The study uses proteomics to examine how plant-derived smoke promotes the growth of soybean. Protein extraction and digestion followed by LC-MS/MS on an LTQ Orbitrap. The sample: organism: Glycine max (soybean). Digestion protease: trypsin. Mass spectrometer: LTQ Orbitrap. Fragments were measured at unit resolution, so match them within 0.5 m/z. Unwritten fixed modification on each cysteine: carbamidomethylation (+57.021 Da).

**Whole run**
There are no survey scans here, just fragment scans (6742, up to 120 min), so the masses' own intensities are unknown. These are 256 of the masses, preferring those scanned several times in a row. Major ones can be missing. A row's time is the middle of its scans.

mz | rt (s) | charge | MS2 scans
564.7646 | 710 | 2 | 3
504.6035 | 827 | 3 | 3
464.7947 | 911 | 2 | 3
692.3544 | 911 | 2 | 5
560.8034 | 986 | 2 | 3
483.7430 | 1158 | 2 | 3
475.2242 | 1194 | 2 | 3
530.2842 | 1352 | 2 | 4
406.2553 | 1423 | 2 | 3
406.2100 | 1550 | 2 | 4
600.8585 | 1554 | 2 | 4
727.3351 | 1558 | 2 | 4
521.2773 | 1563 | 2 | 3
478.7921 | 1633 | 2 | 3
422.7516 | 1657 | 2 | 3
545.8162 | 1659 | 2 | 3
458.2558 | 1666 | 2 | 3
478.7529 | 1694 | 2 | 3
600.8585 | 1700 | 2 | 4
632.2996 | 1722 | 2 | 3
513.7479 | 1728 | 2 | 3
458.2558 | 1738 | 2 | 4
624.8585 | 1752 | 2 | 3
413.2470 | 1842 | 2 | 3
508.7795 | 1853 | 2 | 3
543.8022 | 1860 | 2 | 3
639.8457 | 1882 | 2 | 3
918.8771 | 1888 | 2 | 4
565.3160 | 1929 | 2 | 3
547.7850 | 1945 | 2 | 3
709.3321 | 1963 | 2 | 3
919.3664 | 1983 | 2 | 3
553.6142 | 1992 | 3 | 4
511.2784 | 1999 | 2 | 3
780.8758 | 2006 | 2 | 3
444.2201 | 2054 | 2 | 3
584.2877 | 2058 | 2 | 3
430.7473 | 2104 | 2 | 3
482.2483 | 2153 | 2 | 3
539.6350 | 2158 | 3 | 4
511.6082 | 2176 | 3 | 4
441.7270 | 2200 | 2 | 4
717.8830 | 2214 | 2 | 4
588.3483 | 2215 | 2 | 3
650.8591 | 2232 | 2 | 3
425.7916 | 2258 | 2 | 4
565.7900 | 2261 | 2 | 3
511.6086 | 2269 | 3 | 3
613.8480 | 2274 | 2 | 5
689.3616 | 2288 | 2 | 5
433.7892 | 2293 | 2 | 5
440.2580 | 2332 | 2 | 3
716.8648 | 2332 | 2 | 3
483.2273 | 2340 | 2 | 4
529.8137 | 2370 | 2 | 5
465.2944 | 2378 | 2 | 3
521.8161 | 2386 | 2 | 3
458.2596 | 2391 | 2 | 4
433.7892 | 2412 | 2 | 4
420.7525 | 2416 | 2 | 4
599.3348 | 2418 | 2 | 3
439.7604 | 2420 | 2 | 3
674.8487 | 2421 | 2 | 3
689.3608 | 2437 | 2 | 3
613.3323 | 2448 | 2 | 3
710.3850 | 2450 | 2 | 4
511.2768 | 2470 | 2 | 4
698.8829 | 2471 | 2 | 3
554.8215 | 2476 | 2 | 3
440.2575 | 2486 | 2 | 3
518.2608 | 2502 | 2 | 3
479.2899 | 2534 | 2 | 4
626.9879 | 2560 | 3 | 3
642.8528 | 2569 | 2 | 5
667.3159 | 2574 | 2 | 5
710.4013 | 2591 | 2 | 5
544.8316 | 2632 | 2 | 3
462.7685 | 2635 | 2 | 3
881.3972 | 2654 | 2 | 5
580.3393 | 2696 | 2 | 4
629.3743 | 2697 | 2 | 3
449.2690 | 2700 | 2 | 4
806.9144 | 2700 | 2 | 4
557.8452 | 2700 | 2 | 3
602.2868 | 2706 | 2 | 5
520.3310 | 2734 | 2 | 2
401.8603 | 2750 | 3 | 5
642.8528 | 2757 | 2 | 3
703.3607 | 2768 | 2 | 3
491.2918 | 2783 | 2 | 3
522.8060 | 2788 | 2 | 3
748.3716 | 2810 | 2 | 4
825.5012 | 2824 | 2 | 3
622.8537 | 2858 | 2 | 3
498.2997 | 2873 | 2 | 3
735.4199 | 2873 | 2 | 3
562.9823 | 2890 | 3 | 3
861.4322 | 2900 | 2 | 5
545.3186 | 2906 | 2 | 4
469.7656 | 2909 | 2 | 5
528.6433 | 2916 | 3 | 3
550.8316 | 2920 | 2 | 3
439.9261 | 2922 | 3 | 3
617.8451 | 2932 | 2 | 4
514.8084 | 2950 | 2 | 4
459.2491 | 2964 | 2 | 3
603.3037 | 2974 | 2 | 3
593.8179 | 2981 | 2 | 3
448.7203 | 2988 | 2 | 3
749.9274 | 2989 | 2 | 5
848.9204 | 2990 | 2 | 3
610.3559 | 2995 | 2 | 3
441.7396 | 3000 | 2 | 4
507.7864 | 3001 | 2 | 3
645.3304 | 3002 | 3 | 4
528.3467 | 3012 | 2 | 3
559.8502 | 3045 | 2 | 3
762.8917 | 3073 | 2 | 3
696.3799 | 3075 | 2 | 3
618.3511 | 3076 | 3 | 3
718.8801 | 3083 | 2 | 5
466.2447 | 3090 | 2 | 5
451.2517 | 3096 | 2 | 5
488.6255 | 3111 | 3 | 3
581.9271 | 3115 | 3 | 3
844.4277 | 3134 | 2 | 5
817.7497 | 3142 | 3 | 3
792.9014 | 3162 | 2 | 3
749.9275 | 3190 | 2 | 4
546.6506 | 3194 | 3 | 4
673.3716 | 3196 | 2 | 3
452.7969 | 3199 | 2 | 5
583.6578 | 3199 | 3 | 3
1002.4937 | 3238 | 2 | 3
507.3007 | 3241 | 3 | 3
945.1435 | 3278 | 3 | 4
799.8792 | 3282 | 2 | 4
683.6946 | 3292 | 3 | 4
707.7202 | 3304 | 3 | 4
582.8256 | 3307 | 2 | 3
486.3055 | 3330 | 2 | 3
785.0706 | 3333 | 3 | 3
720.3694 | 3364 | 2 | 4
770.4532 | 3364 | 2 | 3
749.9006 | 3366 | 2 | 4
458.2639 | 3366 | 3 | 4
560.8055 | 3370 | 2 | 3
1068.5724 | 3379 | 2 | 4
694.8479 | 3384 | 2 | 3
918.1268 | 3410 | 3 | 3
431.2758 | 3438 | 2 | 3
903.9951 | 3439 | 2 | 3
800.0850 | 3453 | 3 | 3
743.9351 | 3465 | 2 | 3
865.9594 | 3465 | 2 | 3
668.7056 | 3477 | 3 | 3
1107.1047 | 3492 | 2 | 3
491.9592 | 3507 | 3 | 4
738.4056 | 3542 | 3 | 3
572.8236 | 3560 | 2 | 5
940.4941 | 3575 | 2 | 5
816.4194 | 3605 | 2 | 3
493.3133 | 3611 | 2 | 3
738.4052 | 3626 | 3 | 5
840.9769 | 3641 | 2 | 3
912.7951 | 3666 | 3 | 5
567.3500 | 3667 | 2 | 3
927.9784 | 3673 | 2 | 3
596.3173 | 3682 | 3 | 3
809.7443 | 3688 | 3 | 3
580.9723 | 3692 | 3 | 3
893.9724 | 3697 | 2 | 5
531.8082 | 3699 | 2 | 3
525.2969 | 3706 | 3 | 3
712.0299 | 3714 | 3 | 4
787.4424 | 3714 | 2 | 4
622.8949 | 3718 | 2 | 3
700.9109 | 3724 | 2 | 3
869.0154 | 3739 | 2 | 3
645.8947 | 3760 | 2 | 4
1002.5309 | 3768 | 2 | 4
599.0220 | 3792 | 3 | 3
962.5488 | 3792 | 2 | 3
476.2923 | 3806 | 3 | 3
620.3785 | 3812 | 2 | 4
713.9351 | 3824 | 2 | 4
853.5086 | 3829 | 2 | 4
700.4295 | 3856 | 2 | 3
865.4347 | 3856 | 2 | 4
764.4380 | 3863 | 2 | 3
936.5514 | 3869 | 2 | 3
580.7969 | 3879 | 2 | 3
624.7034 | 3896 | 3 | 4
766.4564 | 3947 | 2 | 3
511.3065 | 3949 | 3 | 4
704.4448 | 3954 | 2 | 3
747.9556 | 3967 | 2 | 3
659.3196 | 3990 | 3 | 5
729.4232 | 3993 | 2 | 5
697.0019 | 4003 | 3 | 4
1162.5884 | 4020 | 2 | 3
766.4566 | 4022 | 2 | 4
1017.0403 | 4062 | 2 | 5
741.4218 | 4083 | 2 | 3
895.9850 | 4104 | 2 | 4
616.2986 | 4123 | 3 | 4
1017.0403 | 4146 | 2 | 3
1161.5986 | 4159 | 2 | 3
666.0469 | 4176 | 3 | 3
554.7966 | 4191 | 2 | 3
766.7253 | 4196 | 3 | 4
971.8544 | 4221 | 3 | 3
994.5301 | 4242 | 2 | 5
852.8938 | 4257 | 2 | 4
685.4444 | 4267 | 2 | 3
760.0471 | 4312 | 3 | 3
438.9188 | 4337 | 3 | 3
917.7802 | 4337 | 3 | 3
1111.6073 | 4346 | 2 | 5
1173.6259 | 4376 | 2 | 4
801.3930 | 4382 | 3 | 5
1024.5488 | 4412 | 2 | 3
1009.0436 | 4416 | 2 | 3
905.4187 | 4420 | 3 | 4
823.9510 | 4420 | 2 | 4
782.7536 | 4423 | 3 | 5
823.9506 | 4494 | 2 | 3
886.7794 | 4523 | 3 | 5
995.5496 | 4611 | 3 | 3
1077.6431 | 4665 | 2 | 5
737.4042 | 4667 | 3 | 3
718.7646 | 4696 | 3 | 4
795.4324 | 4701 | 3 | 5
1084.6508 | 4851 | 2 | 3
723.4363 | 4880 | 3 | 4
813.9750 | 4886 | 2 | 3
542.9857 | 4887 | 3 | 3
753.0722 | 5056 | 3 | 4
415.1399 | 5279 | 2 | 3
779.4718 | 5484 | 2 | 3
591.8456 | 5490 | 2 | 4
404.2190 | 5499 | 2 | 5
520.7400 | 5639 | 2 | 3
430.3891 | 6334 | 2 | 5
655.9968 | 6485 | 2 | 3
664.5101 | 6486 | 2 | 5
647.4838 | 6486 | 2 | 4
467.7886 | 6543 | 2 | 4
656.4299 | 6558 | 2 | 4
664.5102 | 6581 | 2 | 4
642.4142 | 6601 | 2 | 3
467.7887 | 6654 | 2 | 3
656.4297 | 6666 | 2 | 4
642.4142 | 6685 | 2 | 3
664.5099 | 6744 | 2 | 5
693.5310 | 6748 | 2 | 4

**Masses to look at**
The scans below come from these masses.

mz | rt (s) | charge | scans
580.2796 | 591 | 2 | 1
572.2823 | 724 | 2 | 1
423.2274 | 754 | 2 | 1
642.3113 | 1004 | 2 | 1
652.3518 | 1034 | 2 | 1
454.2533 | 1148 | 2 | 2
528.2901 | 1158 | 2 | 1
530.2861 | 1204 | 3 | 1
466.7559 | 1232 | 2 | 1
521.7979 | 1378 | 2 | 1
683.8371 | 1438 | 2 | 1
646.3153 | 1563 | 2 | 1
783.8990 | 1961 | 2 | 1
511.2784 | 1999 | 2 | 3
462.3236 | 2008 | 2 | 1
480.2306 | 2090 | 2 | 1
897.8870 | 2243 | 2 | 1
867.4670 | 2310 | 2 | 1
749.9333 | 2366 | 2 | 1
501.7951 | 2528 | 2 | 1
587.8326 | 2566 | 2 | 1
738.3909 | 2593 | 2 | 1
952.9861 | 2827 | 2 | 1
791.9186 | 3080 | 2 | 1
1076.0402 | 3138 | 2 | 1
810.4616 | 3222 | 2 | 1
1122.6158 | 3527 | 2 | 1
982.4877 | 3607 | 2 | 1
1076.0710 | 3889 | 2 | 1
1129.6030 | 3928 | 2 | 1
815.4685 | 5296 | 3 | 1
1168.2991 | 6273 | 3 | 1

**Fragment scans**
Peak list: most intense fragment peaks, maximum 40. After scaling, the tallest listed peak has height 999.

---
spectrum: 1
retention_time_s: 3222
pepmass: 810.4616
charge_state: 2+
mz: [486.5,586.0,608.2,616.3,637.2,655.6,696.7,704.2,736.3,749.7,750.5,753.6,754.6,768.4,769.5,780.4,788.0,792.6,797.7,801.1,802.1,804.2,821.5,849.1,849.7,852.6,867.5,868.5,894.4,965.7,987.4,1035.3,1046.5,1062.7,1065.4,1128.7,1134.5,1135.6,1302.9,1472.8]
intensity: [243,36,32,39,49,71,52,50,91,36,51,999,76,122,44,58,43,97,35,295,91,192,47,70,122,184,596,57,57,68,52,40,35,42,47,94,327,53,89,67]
Likeliest peptide: AGLSYYIVPAVPLTR
Confidence in the match: 90%
Assigned peaks:
486.5  y4
753.6  y7
852.6  y8
965.7  y9
1128.7  y10
655.6  b6
768.4  b7
867.5  b8
1134.5  b11
750.5  b7-H2O
849.7  b8-H2O
754.6  y7 M+1
769.5  b7 M+1
868.5  b8 M+1
1135.6  b11 M+1

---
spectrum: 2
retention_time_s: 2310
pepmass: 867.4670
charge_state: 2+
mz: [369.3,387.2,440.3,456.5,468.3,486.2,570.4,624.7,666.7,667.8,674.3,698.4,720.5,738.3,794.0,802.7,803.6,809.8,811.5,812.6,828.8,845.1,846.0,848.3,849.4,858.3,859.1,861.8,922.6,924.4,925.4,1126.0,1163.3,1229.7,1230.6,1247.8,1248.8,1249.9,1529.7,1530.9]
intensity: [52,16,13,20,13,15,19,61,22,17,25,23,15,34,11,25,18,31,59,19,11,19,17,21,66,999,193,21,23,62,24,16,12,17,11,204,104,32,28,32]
Likeliest peptide: EEQVPLIIIQHNDGK with an M+1 precursor
Confidence in the match: 99%
Assigned peaks:
698.4  y6
811.5  y7
924.4  y8
1247.8  y11
624.7  y11^2
674.3  y12^2
738.3  y13^2
802.7  y14^2
922.6  b8
1529.7  b13
369.3  b3-H2O
468.3  b4-H2O
858.3  precursor-H2O^2
812.6  y7 M+1
925.4  y8 M+1
1248.8  y11 M+1
1530.9  b13 M+1

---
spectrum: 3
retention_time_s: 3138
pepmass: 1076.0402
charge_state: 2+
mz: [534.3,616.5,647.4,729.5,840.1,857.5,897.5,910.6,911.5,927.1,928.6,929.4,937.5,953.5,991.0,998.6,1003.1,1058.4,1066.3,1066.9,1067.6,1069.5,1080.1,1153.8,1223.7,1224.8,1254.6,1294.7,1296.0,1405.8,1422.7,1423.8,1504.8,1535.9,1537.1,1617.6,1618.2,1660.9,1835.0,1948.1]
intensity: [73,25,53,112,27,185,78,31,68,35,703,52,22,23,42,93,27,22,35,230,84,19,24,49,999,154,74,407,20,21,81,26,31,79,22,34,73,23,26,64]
Likeliest peptide: VAQWMLQAPGATSYIGCIGK
Confidence in the match: 99%
Assigned peaks:
534.3  y5
647.4  y6
897.5  y8
998.6  y9
1069.5  y10
1223.7  y12
1294.7  y13
1422.7  y14
1535.9  y15
927.1  y17^2
991.0  y18^2
616.5  b5
729.5  b6
857.5  b7
928.6  b8
1153.8  b11
1254.6  b12
1504.8  b14
1948.1  b18
1405.8  y14-NH3
910.6  b8-H2O
911.5  b8-NH3
1066.9  precursor-H2O^2
929.4  b8 M+1
1224.8  y12 M+1
1423.8  y14 M+1
1537.1  y15 M+1

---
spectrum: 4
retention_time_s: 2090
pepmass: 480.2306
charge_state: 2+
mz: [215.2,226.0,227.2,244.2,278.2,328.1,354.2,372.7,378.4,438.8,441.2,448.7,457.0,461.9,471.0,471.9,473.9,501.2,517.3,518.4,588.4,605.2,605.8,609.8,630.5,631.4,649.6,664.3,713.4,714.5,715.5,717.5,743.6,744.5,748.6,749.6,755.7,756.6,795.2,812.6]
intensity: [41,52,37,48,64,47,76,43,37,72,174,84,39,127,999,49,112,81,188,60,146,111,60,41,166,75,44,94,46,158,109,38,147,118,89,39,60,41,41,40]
Likeliest peptide: SQRNDDPK
Confidence in the match: 95%
Assigned peaks:
244.2  y2
588.4  y5
354.2  b3-H2O
471.0  precursor-H2O^2

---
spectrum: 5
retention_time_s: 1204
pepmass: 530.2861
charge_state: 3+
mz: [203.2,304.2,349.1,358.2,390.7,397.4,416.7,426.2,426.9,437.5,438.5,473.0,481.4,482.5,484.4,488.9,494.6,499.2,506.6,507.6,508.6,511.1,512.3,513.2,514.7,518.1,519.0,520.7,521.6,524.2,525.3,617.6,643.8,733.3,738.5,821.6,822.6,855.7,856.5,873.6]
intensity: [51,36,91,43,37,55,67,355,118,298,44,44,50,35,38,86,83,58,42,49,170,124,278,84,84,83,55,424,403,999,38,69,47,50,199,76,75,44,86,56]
Likeliest peptide: SGTGPKPIPGQNVTVH
Confidence in the match: 45%
Assigned peaks:
349.1  y6^2
426.2  y8^2
643.8  y12^2
738.5  b8
511.1  b11^2
617.6  b13^2
524.2  precursor-H2O^3

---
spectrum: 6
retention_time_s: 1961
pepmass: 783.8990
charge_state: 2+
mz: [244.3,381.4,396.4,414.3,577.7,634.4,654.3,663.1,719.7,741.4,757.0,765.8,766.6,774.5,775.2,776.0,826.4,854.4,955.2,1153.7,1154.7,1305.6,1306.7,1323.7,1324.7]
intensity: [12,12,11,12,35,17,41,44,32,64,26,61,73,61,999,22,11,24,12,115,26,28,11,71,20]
Likeliest peptide: ELGNPTTLSSWHPK
Confidence in the match: 99%
Assigned peaks:
244.3  y2
381.4  y3
654.3  y5
741.4  y6
854.4  y7
1153.7  y10
577.7  y10^2
663.1  y12^2
719.7  y13^2
414.3  b4
826.4  b8
1323.7  b12
1305.6  b12-H2O
775.2  precursor-H2O^2
1154.7  y10 M+1

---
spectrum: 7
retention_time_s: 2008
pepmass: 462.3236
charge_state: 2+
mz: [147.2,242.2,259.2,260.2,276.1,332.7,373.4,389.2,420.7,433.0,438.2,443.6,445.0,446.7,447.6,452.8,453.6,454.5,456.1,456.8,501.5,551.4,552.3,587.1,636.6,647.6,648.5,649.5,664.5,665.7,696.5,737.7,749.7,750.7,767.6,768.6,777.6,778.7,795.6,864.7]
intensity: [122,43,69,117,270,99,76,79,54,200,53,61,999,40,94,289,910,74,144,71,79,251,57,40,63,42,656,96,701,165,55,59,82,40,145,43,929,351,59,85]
Likeliest peptide: RPALILLK
Confidence in the match: 75%
Other contenders: RPALILIK (20%)
I/L variants: identical fragment masses.
Assigned peaks (best match):
147.2  y1
260.2  y2
373.4  y3
767.6  y7
438.2  b4
551.4  b5
664.5  b6
332.7  b6^2
777.6  b7
242.2  y2-H2O
647.6  b6-NH3
453.6  precursor-H2O^2
552.3  b5 M+1
665.7  b6 M+1
768.6  y7 M+1
778.7  b7 M+1

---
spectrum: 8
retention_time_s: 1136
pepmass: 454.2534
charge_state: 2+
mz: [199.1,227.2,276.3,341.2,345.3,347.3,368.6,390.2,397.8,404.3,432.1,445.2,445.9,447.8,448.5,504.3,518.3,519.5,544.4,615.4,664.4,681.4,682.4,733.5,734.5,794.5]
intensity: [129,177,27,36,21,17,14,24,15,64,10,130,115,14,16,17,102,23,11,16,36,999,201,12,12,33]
Likeliest peptide: LLYNGATR
Confidence in the match: 99%
Assigned peaks:
276.3  y2
347.3  y3
404.3  y4
518.3  y5
681.4  y6
341.2  y6^2
794.5  y7
227.2  b2
390.2  b3
504.3  b4
733.5  b7
664.4  y6-NH3
199.1  a2
445.2  precursor-H2O^2
519.5  y5 M+1
682.4  y6 M+1

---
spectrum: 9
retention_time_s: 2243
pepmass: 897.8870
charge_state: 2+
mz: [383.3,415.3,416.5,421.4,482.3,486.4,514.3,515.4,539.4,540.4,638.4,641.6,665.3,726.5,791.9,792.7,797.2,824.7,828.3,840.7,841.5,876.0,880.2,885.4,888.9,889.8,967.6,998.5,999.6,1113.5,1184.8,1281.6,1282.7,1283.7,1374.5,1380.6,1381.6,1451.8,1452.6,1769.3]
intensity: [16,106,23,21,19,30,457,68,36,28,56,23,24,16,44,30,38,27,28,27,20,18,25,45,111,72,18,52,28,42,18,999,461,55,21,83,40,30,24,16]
Likeliest peptide: DPMAVPADLGYDENCK
Confidence in the match: 99%
Assigned peaks:
421.4  y3
665.3  y5
828.3  y6
885.4  y7
998.5  y8
1113.5  y9
1281.6  y11
1380.6  y12
1451.8  y13
791.9  y14^2
840.7  y15^2
415.3  b4
514.3  b5
967.6  b10
486.4  a5
888.9  precursor-H2O^2
515.4  b5 M+1
999.6  y8 M+1
1282.7  y11 M+1
1381.6  y12 M+1

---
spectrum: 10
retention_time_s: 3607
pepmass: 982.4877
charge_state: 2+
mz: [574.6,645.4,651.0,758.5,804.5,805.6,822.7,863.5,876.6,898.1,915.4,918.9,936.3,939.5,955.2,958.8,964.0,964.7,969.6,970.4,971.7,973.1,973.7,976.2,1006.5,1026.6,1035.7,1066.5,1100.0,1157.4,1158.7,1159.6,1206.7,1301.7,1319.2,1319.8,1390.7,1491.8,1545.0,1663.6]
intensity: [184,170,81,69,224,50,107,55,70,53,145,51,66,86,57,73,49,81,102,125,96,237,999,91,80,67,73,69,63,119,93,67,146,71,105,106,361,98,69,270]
Likeliest peptide: VFCEEELVEAIATATGPK
Confidence in the match: 90%
Assigned peaks:
574.6  y6
645.4  y7
758.5  y8
958.8  y10
1006.5  b8
1206.7  b10
1319.8  b11
1390.7  b12
1491.8  b13
1301.7  b11-H2O
973.7  precursor-H2O^2

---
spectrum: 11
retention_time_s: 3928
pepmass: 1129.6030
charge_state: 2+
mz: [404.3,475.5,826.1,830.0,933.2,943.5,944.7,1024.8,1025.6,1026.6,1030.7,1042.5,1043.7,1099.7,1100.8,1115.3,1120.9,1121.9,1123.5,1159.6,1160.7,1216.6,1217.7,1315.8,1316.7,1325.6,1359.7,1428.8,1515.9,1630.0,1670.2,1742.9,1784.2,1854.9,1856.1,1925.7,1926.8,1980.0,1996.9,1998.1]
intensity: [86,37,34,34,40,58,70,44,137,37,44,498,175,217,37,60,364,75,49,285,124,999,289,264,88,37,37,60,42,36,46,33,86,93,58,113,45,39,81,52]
Likeliest peptide: VVLGFLNSLVGPESEELAAASR
Confidence in the match: 99%
Assigned peaks:
404.3  y4
1159.6  y11
1216.6  y12
1315.8  y13
1428.8  y14
1515.9  y15
1630.0  y16
1742.9  y17
1030.7  y20^2
943.5  b9
1042.5  b10
1099.7  b11
1325.6  b13
1784.2  b17
1854.9  b18
1996.9  b20
1024.8  b10-H2O
1025.6  b10-NH3
1980.0  b20-NH3
1120.9  precursor-H2O^2
1026.6  b10-NH3 M+1
1100.8  b11 M+1
1160.7  y11 M+1
1217.7  y12 M+1
1316.7  y13 M+1

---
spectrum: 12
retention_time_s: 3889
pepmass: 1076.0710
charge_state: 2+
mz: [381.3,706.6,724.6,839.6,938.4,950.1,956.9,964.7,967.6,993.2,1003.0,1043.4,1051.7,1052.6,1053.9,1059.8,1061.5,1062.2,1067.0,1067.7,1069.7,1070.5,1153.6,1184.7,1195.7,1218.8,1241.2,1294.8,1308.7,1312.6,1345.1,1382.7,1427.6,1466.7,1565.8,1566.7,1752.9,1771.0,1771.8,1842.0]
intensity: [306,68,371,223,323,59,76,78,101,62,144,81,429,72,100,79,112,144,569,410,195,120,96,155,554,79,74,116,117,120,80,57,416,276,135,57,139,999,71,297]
Likeliest peptide: VNTASIVGTLIDQDPFVAYK
Confidence in the match: 99%
Assigned peaks:
381.3  y3
724.6  y6
839.6  y7
967.6  y8
1195.7  y10
1308.7  y11
1466.7  y13
1565.8  y14
1069.7  b11
1184.7  b12
1312.6  b13
1427.6  b14
1771.0  b17
1842.0  b18
706.6  y6-H2O
1051.7  b11-H2O
1294.8  b13-H2O
1752.9  b17-H2O
1067.0  precursor-H2O^2
1070.5  b11 M+1
1566.7  y14 M+1

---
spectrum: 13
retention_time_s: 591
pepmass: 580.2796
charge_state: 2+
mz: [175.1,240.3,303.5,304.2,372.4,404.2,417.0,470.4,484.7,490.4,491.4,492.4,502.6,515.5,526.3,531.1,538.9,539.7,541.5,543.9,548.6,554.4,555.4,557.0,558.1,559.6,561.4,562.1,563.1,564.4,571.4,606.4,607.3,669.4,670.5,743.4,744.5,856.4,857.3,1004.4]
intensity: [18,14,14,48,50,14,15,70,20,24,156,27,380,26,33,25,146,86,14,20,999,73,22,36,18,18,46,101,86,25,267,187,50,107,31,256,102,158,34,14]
Likeliest peptide: GVM[Oxidation]IHDSQTR
Confidence in the match: 99%
Assigned peaks:
404.2  y3
491.4  y4
606.4  y5
743.4  y6
372.4  y6^2
856.4  y7
502.6  y8^2
304.2  b3
554.4  b5
669.4  b6
526.3  a5
571.4  precursor-H2O^2
492.4  y4 M+1
555.4  b5 M+1
607.3  y5 M+1
670.5  b6 M+1
744.5  y6 M+1
857.3  y7 M+1

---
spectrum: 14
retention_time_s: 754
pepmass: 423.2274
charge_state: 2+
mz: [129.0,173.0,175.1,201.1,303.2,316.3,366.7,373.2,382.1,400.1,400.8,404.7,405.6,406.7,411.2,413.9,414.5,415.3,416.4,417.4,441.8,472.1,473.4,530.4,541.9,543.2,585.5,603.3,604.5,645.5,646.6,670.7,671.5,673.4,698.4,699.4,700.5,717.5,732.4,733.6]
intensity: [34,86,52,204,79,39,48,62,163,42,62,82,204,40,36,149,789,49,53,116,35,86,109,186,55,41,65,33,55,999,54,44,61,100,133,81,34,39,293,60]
Likeliest peptide: ISDGGLQR
Confidence in the match: 99%
Assigned peaks:
175.1  y1
303.2  y2
416.4  y3
473.4  y4
530.4  y5
645.5  y6
732.4  y7
201.1  b2
316.3  b3
373.2  b4
671.5  b7
414.5  precursor-H2O^2
646.6  y6 M+1
733.6  y7 M+1

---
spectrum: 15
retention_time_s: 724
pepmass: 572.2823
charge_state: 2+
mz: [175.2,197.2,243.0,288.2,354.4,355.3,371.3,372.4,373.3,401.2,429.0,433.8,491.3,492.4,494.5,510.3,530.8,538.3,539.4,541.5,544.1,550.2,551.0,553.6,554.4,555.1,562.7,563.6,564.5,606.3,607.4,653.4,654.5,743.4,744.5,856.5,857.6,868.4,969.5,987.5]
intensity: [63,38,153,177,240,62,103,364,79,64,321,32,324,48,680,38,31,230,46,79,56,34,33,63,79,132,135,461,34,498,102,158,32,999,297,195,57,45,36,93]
Against scan 13, this peptide measures about 15.99 Da lighter. Recurring here: that scan's y4, y5, y6, y6^2 and y7. Moved by the same mass, divided by the ion's charge: scan 13's b3 to 288.2, b5 to 538.3, b6 to 653.4, y8^2 to 494.5.
Likeliest peptide: GVMIHDSQTR
Confidence in the match: 99%
Assigned peaks:
175.2  y1
491.3  y4
606.3  y5
743.4  y6
372.4  y6^2
856.5  y7
429.0  y7^2
987.5  y8
494.5  y8^2
288.2  b3
401.2  b4
538.3  b5
653.4  b6
868.4  b8
510.3  a5
563.6  precursor-H2O^2
492.4  y4 M+1
539.4  b5 M+1
607.4  y5 M+1
654.5  b6 M+1
744.5  y6 M+1
857.6  y7 M+1

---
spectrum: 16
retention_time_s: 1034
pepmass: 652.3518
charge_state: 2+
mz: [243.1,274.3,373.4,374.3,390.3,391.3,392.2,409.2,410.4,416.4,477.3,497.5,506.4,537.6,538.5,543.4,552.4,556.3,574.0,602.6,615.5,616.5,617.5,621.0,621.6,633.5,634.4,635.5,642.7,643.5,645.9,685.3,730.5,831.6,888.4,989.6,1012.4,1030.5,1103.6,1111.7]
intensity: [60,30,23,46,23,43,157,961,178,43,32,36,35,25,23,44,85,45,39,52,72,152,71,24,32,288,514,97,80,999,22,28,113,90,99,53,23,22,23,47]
Likeliest peptide: VTNTGTGAQVTVR
Confidence in the match: 85%
Other contenders: VTNTGTGANTIVR (5%)
Another sequence also explains some of the peaks.
Assigned peaks (best match):
274.3  y2
602.6  y5
730.5  y7
831.6  y8
888.4  y9
989.6  y10
1103.6  y11
552.4  y11^2
1030.5  b11
556.3  b6-H2O
685.3  b8-NH3
1012.4  b11-H2O
1111.7  b12-H2O
643.5  precursor-H2O^2

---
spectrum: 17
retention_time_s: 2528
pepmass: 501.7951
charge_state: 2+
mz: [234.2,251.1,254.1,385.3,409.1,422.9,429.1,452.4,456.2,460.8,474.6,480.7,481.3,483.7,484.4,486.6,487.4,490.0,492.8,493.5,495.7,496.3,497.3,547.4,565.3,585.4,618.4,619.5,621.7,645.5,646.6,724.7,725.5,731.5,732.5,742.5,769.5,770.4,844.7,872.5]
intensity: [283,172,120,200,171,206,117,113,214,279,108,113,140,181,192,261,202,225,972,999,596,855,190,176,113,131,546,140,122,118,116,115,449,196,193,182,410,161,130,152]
Likeliest peptide: ASLLAELASK
Confidence in the match: 99%
Assigned peaks:
234.2  y2
547.4  y5
618.4  y6
731.5  y7
844.7  y8
422.9  y8^2
385.3  b4
456.2  b5
585.4  b6
769.5  b8
492.8  precursor-H2O^2
619.5  y6 M+1
770.4  b8 M+1

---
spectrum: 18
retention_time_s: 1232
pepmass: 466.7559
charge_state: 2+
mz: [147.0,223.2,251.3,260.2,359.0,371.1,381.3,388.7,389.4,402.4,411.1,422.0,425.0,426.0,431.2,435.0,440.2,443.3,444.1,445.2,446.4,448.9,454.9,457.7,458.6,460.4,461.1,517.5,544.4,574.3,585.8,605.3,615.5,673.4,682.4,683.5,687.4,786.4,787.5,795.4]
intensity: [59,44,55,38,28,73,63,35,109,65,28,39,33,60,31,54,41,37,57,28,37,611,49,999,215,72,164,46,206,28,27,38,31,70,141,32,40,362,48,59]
Likeliest peptide: IAGNTSELK
Confidence in the match: 40%
Other contenders: EDSGKGVIK (20%)
Another sequence also explains some of the peaks.
Assigned peaks (best match):
260.2  y2
389.4  y3
544.4  b6
786.4  b8
457.7  precursor-H2O^2
787.5  b8 M+1

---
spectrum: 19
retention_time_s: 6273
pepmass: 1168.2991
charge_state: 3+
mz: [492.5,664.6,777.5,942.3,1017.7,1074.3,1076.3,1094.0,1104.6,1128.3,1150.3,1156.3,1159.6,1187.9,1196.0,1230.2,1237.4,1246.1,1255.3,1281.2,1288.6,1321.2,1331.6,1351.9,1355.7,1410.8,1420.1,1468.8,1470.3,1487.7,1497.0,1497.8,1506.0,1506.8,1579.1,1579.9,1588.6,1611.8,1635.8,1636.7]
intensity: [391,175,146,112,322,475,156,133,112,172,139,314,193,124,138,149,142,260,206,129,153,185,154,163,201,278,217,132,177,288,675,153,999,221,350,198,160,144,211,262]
Likeliest peptide: NVLDVNSVTSVGGIIGQGLDLVGSTLDTLTAFLGR with an M+1 precursor
Confidence in the match: 90%
Assigned peaks:
492.5  y4
664.6  y6
777.5  y7
1351.9  y13
1017.7  y20^2
1074.3  y21^2
1187.9  y24^2
1237.4  y25^2
1331.6  y27^2
1588.6  y32^2
1355.7  b14
1468.8  b15
1076.3  b22^2
1104.6  b23^2
1255.3  b26^2
1420.1  b29^2
1470.3  b30^2
1506.0  b31^2
1579.1  b32^2
1150.3  y23-H2O^2
1410.8  b29-H2O^2
1497.0  b31-H2O^2

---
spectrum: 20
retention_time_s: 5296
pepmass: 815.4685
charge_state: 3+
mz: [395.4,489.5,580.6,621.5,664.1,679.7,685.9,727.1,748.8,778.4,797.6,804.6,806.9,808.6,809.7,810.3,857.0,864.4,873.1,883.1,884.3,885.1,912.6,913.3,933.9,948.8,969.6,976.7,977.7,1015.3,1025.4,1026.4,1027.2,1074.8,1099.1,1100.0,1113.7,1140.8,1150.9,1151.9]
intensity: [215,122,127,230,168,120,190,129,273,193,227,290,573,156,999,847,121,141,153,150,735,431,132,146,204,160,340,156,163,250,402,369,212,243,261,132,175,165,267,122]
Likeliest peptide: TGNNAYLNLIPLLVGNVGLIFTK
Confidence in the match: 60%
Assigned peaks:
395.4  y3
948.8  y9
1074.8  b10
884.3  b17^2
1025.4  b20^2
1140.8  b22-H2O^2
621.5  y5 or b6
912.6  b18^2 or y17^2
809.7  precursor-H2O^3

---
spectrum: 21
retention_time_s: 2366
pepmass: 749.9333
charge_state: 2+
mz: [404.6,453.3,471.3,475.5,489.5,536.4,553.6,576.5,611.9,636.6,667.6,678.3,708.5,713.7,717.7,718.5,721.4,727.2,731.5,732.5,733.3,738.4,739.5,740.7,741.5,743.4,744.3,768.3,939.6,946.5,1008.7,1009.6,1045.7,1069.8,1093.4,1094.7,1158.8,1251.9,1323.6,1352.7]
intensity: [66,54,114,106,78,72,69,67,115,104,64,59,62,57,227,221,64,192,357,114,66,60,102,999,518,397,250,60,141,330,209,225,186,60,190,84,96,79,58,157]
Likeliest peptide: LNILVNNAATNITK
Confidence in the match: 99%
Assigned peaks:
475.5  y4
576.5  y5
718.5  y7
946.5  y9
1045.7  y10
1158.8  y11
636.6  y12^2
553.6  b5
667.6  b6
1251.9  b12
536.4  b5-NH3
740.7  precursor-H2O^2

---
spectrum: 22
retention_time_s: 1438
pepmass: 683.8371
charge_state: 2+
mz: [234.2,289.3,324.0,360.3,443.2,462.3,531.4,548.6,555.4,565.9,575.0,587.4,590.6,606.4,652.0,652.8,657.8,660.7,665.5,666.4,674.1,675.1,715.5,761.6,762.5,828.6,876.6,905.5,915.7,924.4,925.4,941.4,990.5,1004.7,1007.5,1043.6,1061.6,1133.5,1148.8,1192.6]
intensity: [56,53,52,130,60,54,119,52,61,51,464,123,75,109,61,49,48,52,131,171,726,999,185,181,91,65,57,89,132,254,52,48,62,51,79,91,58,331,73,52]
Likeliest peptide: AFSHYGEIVESK
Confidence in the match: 95%
Assigned peaks:
234.2  y2
462.3  y4
761.6  y7
924.4  y8
1061.6  y9
531.4  y9^2
575.0  y10^2
443.2  b4
606.4  b5
905.5  b8
1004.7  b9
1133.5  b10
1043.6  y9-H2O
565.9  y10-H2O^2
1192.6  a11
675.1  precursor-H2O^2
762.5  y7 M+1
925.4  y8 M+1

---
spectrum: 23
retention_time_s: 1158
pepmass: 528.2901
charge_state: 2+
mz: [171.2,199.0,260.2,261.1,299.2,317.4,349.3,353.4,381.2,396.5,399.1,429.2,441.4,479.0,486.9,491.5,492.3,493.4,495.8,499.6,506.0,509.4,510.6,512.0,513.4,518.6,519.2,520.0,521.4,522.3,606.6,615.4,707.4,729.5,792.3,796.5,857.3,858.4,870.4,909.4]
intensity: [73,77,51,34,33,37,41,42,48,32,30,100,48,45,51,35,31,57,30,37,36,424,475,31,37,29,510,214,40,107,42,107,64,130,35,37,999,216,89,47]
Likeliest peptide: VVGANPEEIK
Confidence in the match: 99%
Assigned peaks:
260.2  y2
615.4  y5
729.5  y6
857.3  y8
429.2  y8^2
479.0  y9^2
199.0  b2
441.4  b5
796.5  b8
909.4  b9
171.2  a2
519.2  precursor-H2O^2
858.4  y8 M+1

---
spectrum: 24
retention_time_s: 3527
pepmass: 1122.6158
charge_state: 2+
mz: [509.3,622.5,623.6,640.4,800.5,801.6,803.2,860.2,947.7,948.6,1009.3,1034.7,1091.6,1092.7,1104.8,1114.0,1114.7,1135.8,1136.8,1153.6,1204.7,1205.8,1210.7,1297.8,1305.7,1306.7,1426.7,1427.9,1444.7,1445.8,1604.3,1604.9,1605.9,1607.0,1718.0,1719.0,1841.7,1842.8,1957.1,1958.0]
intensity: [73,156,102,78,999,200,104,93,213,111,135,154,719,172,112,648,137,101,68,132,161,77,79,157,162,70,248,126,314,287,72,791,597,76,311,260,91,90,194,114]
Likeliest peptide: LNLSVLPTTTIGSFPQTADLR
Confidence in the match: 99%
Assigned peaks:
800.5  y7
947.7  y8
1034.7  y9
1091.6  y10
1204.7  y11
1305.7  y12
1604.9  y15
803.2  y15^2
1718.0  y16
1009.3  y19^2
640.4  b6
1210.7  b12
1297.8  b13
1444.7  b14
1957.1  b19
509.3  b5-H2O
622.5  b6-H2O
1135.8  b11-H2O
1114.0  precursor-H2O^2
801.6  y7 M+1
948.6  y8 M+1
1092.7  y10 M+1
1205.8  y11 M+1
1306.7  y12 M+1
1445.8  b14 M+1
1605.9  y15 M+1
1719.0  y16 M+1
1958.0  b19 M+1

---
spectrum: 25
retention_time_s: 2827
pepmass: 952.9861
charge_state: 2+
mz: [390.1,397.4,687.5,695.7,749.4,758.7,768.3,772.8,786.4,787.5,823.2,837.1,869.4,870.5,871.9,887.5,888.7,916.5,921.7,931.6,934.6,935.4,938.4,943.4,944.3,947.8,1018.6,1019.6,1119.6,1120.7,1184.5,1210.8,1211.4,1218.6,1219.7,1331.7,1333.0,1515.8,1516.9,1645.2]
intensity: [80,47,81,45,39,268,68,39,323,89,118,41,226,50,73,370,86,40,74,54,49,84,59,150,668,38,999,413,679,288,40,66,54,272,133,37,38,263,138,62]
Likeliest peptide: YPEPSLVTPPEFASVGSK
Confidence in the match: 99%
Assigned peaks:
695.7  y7
921.7  y9
1018.6  y10
1119.6  y11
1218.6  y12
1331.7  y13
758.7  y15^2
823.2  y16^2
871.9  y17^2
687.5  b6
786.4  b7
887.5  b8
1210.8  b11
749.4  y15-H2O^2
768.3  b7-H2O
869.4  b8-H2O
390.1  b3 or y4
1515.8  y15 or b14
944.3  precursor-H2O^2
787.5  b7 M+1
870.5  b8-H2O M+1
888.7  b8 M+1
1019.6  y10 M+1
1120.7  y11 M+1
1219.7  y12 M+1

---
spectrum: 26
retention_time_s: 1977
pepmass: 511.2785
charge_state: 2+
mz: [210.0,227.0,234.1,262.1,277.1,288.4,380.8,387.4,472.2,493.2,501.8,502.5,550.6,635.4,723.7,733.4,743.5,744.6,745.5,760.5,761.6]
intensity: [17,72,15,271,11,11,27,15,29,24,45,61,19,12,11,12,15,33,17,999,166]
Likeliest peptide: TCPLYVIR
Confidence in the match: 99%
Assigned peaks:
760.5  y6
380.8  y6^2
262.1  b2
472.2  b4
635.4  b5
502.5  precursor-H2O^2
761.6  y6 M+1

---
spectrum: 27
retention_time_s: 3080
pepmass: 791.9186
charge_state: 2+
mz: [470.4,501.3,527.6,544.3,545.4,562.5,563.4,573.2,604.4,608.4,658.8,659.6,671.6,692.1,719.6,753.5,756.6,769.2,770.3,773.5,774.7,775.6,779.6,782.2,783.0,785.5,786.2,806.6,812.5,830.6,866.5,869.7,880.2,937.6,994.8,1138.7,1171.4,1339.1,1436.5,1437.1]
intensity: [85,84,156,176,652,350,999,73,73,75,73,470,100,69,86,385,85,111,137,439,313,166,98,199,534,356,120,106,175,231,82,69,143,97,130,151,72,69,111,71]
Likeliest peptide: VFVVGSGALGCEFLK
Confidence in the match: 90%
Assigned peaks:
753.5  y6
866.5  y7
937.6  y8
994.8  y9
1138.7  y11
830.6  b9
1437.1  b14
812.5  b9-H2O
869.7  b10-H2O
783.0  precursor-H2O^2

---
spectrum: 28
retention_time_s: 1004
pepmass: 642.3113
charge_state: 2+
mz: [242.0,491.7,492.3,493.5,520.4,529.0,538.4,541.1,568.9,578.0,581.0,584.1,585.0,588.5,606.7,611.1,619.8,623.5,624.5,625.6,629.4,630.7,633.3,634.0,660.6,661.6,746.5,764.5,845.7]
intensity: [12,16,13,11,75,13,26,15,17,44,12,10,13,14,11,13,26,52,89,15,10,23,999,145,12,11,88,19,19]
Likeliest peptide: EGDHVIIGQCR
Confidence in the match: 99%
Assigned peaks:
746.5  y6
578.0  y10^2
538.4  b5
764.5  b7
623.5  a6

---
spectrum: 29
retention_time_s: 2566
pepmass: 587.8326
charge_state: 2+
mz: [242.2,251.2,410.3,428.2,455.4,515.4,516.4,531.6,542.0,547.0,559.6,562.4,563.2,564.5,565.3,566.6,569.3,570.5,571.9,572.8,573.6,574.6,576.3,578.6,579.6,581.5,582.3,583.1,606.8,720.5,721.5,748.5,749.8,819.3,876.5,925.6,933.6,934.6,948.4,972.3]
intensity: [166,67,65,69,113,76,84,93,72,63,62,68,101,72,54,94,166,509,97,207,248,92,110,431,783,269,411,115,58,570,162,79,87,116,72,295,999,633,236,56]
Likeliest peptide: LQGGVFGEVLR
Confidence in the match: 99%
Assigned peaks:
516.4  y4
573.6  y5
720.5  y6
819.3  y7
410.3  y7^2
876.5  y8
933.6  y9
531.6  y10^2
242.2  b2
455.4  b5
578.6  precursor-H2O^2
574.6  y5 M+1
721.5  y6 M+1
934.6  y9 M+1

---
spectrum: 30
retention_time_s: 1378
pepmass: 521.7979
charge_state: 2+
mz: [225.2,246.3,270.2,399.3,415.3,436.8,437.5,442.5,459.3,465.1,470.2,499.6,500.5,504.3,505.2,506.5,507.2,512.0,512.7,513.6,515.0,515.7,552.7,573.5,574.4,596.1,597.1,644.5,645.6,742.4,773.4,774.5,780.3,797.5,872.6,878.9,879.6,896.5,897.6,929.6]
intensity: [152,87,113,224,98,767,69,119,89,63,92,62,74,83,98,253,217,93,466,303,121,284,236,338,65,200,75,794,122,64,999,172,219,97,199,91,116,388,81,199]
Likeliest peptide: LGVEANNVVK
Confidence in the match: 99%
Assigned peaks:
246.3  y2
459.3  y4
573.5  y5
644.5  y6
773.4  y7
872.6  y8
436.8  y8^2
929.6  y9
465.1  y9^2
270.2  b3
399.3  b4
470.2  b5
797.5  b8
896.5  b9
879.6  b9-NH3
512.7  precursor-H2O^2
574.4  y5 M+1
645.6  y6 M+1
774.5  y7 M+1
897.6  b9 M+1

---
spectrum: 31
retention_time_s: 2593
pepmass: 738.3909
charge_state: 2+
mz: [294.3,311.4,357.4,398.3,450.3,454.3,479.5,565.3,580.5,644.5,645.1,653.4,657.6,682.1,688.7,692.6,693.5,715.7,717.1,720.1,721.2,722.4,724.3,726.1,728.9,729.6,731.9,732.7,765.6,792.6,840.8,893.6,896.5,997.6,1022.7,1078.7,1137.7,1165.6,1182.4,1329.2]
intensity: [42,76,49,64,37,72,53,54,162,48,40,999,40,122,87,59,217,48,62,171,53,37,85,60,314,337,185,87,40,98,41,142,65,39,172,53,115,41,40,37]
Likeliest peptide: IGPADETVITNAFK
Confidence in the match: 99%
Assigned peaks:
294.3  y2
479.5  y4
580.5  y5
693.5  y6
792.6  y7
893.6  y8
1022.7  y9
1137.7  y10
653.4  y12^2
682.1  y13^2
454.3  b5
896.5  b9
997.6  b10
644.5  y12-H2O^2
565.3  b6-H2O
765.6  b8-H2O
1165.6  b12-NH3
311.4  a4
729.6  precursor-H2O^2

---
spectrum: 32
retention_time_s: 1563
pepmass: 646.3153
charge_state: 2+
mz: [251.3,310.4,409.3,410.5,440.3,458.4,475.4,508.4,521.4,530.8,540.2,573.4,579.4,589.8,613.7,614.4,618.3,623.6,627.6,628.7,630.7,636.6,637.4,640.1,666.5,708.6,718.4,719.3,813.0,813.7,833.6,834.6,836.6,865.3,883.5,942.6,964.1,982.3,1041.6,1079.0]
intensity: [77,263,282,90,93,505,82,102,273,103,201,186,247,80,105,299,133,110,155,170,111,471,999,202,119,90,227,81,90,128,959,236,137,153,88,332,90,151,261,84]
Likeliest peptide: YSVEM[Oxidation]SAVVYK
Confidence in the match: 99%
Assigned peaks:
310.4  y2
409.3  y3
508.4  y4
579.4  y5
666.5  y6
813.7  y7
942.6  y8
1041.6  y9
521.4  y9^2
251.3  b2
883.5  b8
982.3  b9
865.3  b8-H2O
637.4  precursor-H2O^2
410.5  y3 M+1

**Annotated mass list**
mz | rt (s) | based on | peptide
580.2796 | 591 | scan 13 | GVM[Oxidation]IHDSQTR
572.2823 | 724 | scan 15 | GVMIHDSQTR
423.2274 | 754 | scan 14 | ISDGGLQR
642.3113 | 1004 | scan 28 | EGDHVIIGQCR
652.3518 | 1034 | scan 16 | VTNTGTGAQVTVR
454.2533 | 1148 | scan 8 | LLYNGATR
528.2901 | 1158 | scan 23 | VVGANPEEIK
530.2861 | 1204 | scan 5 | SGTGPKPIPGQNVTVH (only a guess)
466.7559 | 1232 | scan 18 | IAGNTSELK (only a guess)
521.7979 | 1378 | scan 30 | LGVEANNVVK
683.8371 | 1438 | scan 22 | AFSHYGEIVESK
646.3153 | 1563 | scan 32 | YSVEM[Oxidation]SAVVYK
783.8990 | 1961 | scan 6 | ELGNPTTLSSWHPK
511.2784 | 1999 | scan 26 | TCPLYVIR
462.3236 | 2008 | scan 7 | RPALILLK (I or L uncertain)
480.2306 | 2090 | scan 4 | SQRNDDPK
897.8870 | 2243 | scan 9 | DPMAVPADLGYDENCK
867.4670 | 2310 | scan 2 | EEQVPLIIIQHNDGK with an M+1 precursor
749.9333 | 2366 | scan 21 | LNILVNNAATNITK
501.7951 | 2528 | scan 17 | ASLLAELASK
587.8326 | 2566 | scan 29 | LQGGVFGEVLR
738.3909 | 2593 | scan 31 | IGPADETVITNAFK
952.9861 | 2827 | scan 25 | YPEPSLVTPPEFASVGSK
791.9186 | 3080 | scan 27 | VFVVGSGALGCEFLK
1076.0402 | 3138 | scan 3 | VAQWMLQAPGATSYIGCIGK
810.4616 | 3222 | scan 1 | AGLSYYIVPAVPLTR
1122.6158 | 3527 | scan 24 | LNLSVLPTTTIGSFPQTADLR
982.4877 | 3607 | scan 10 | VFCEEELVEAIATATGPK
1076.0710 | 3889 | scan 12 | VNTASIVGTLIDQDPFVAYK
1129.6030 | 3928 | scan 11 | VVLGFLNSLVGPESEELAAASR
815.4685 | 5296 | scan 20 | TGNNAYLNLIPLLVGNVGLIFTK (uncertain)
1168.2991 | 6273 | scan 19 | NVLDVNSVTSVGGIIGQGLDLVGSTLDTLTAFLGR with an M+1 precursor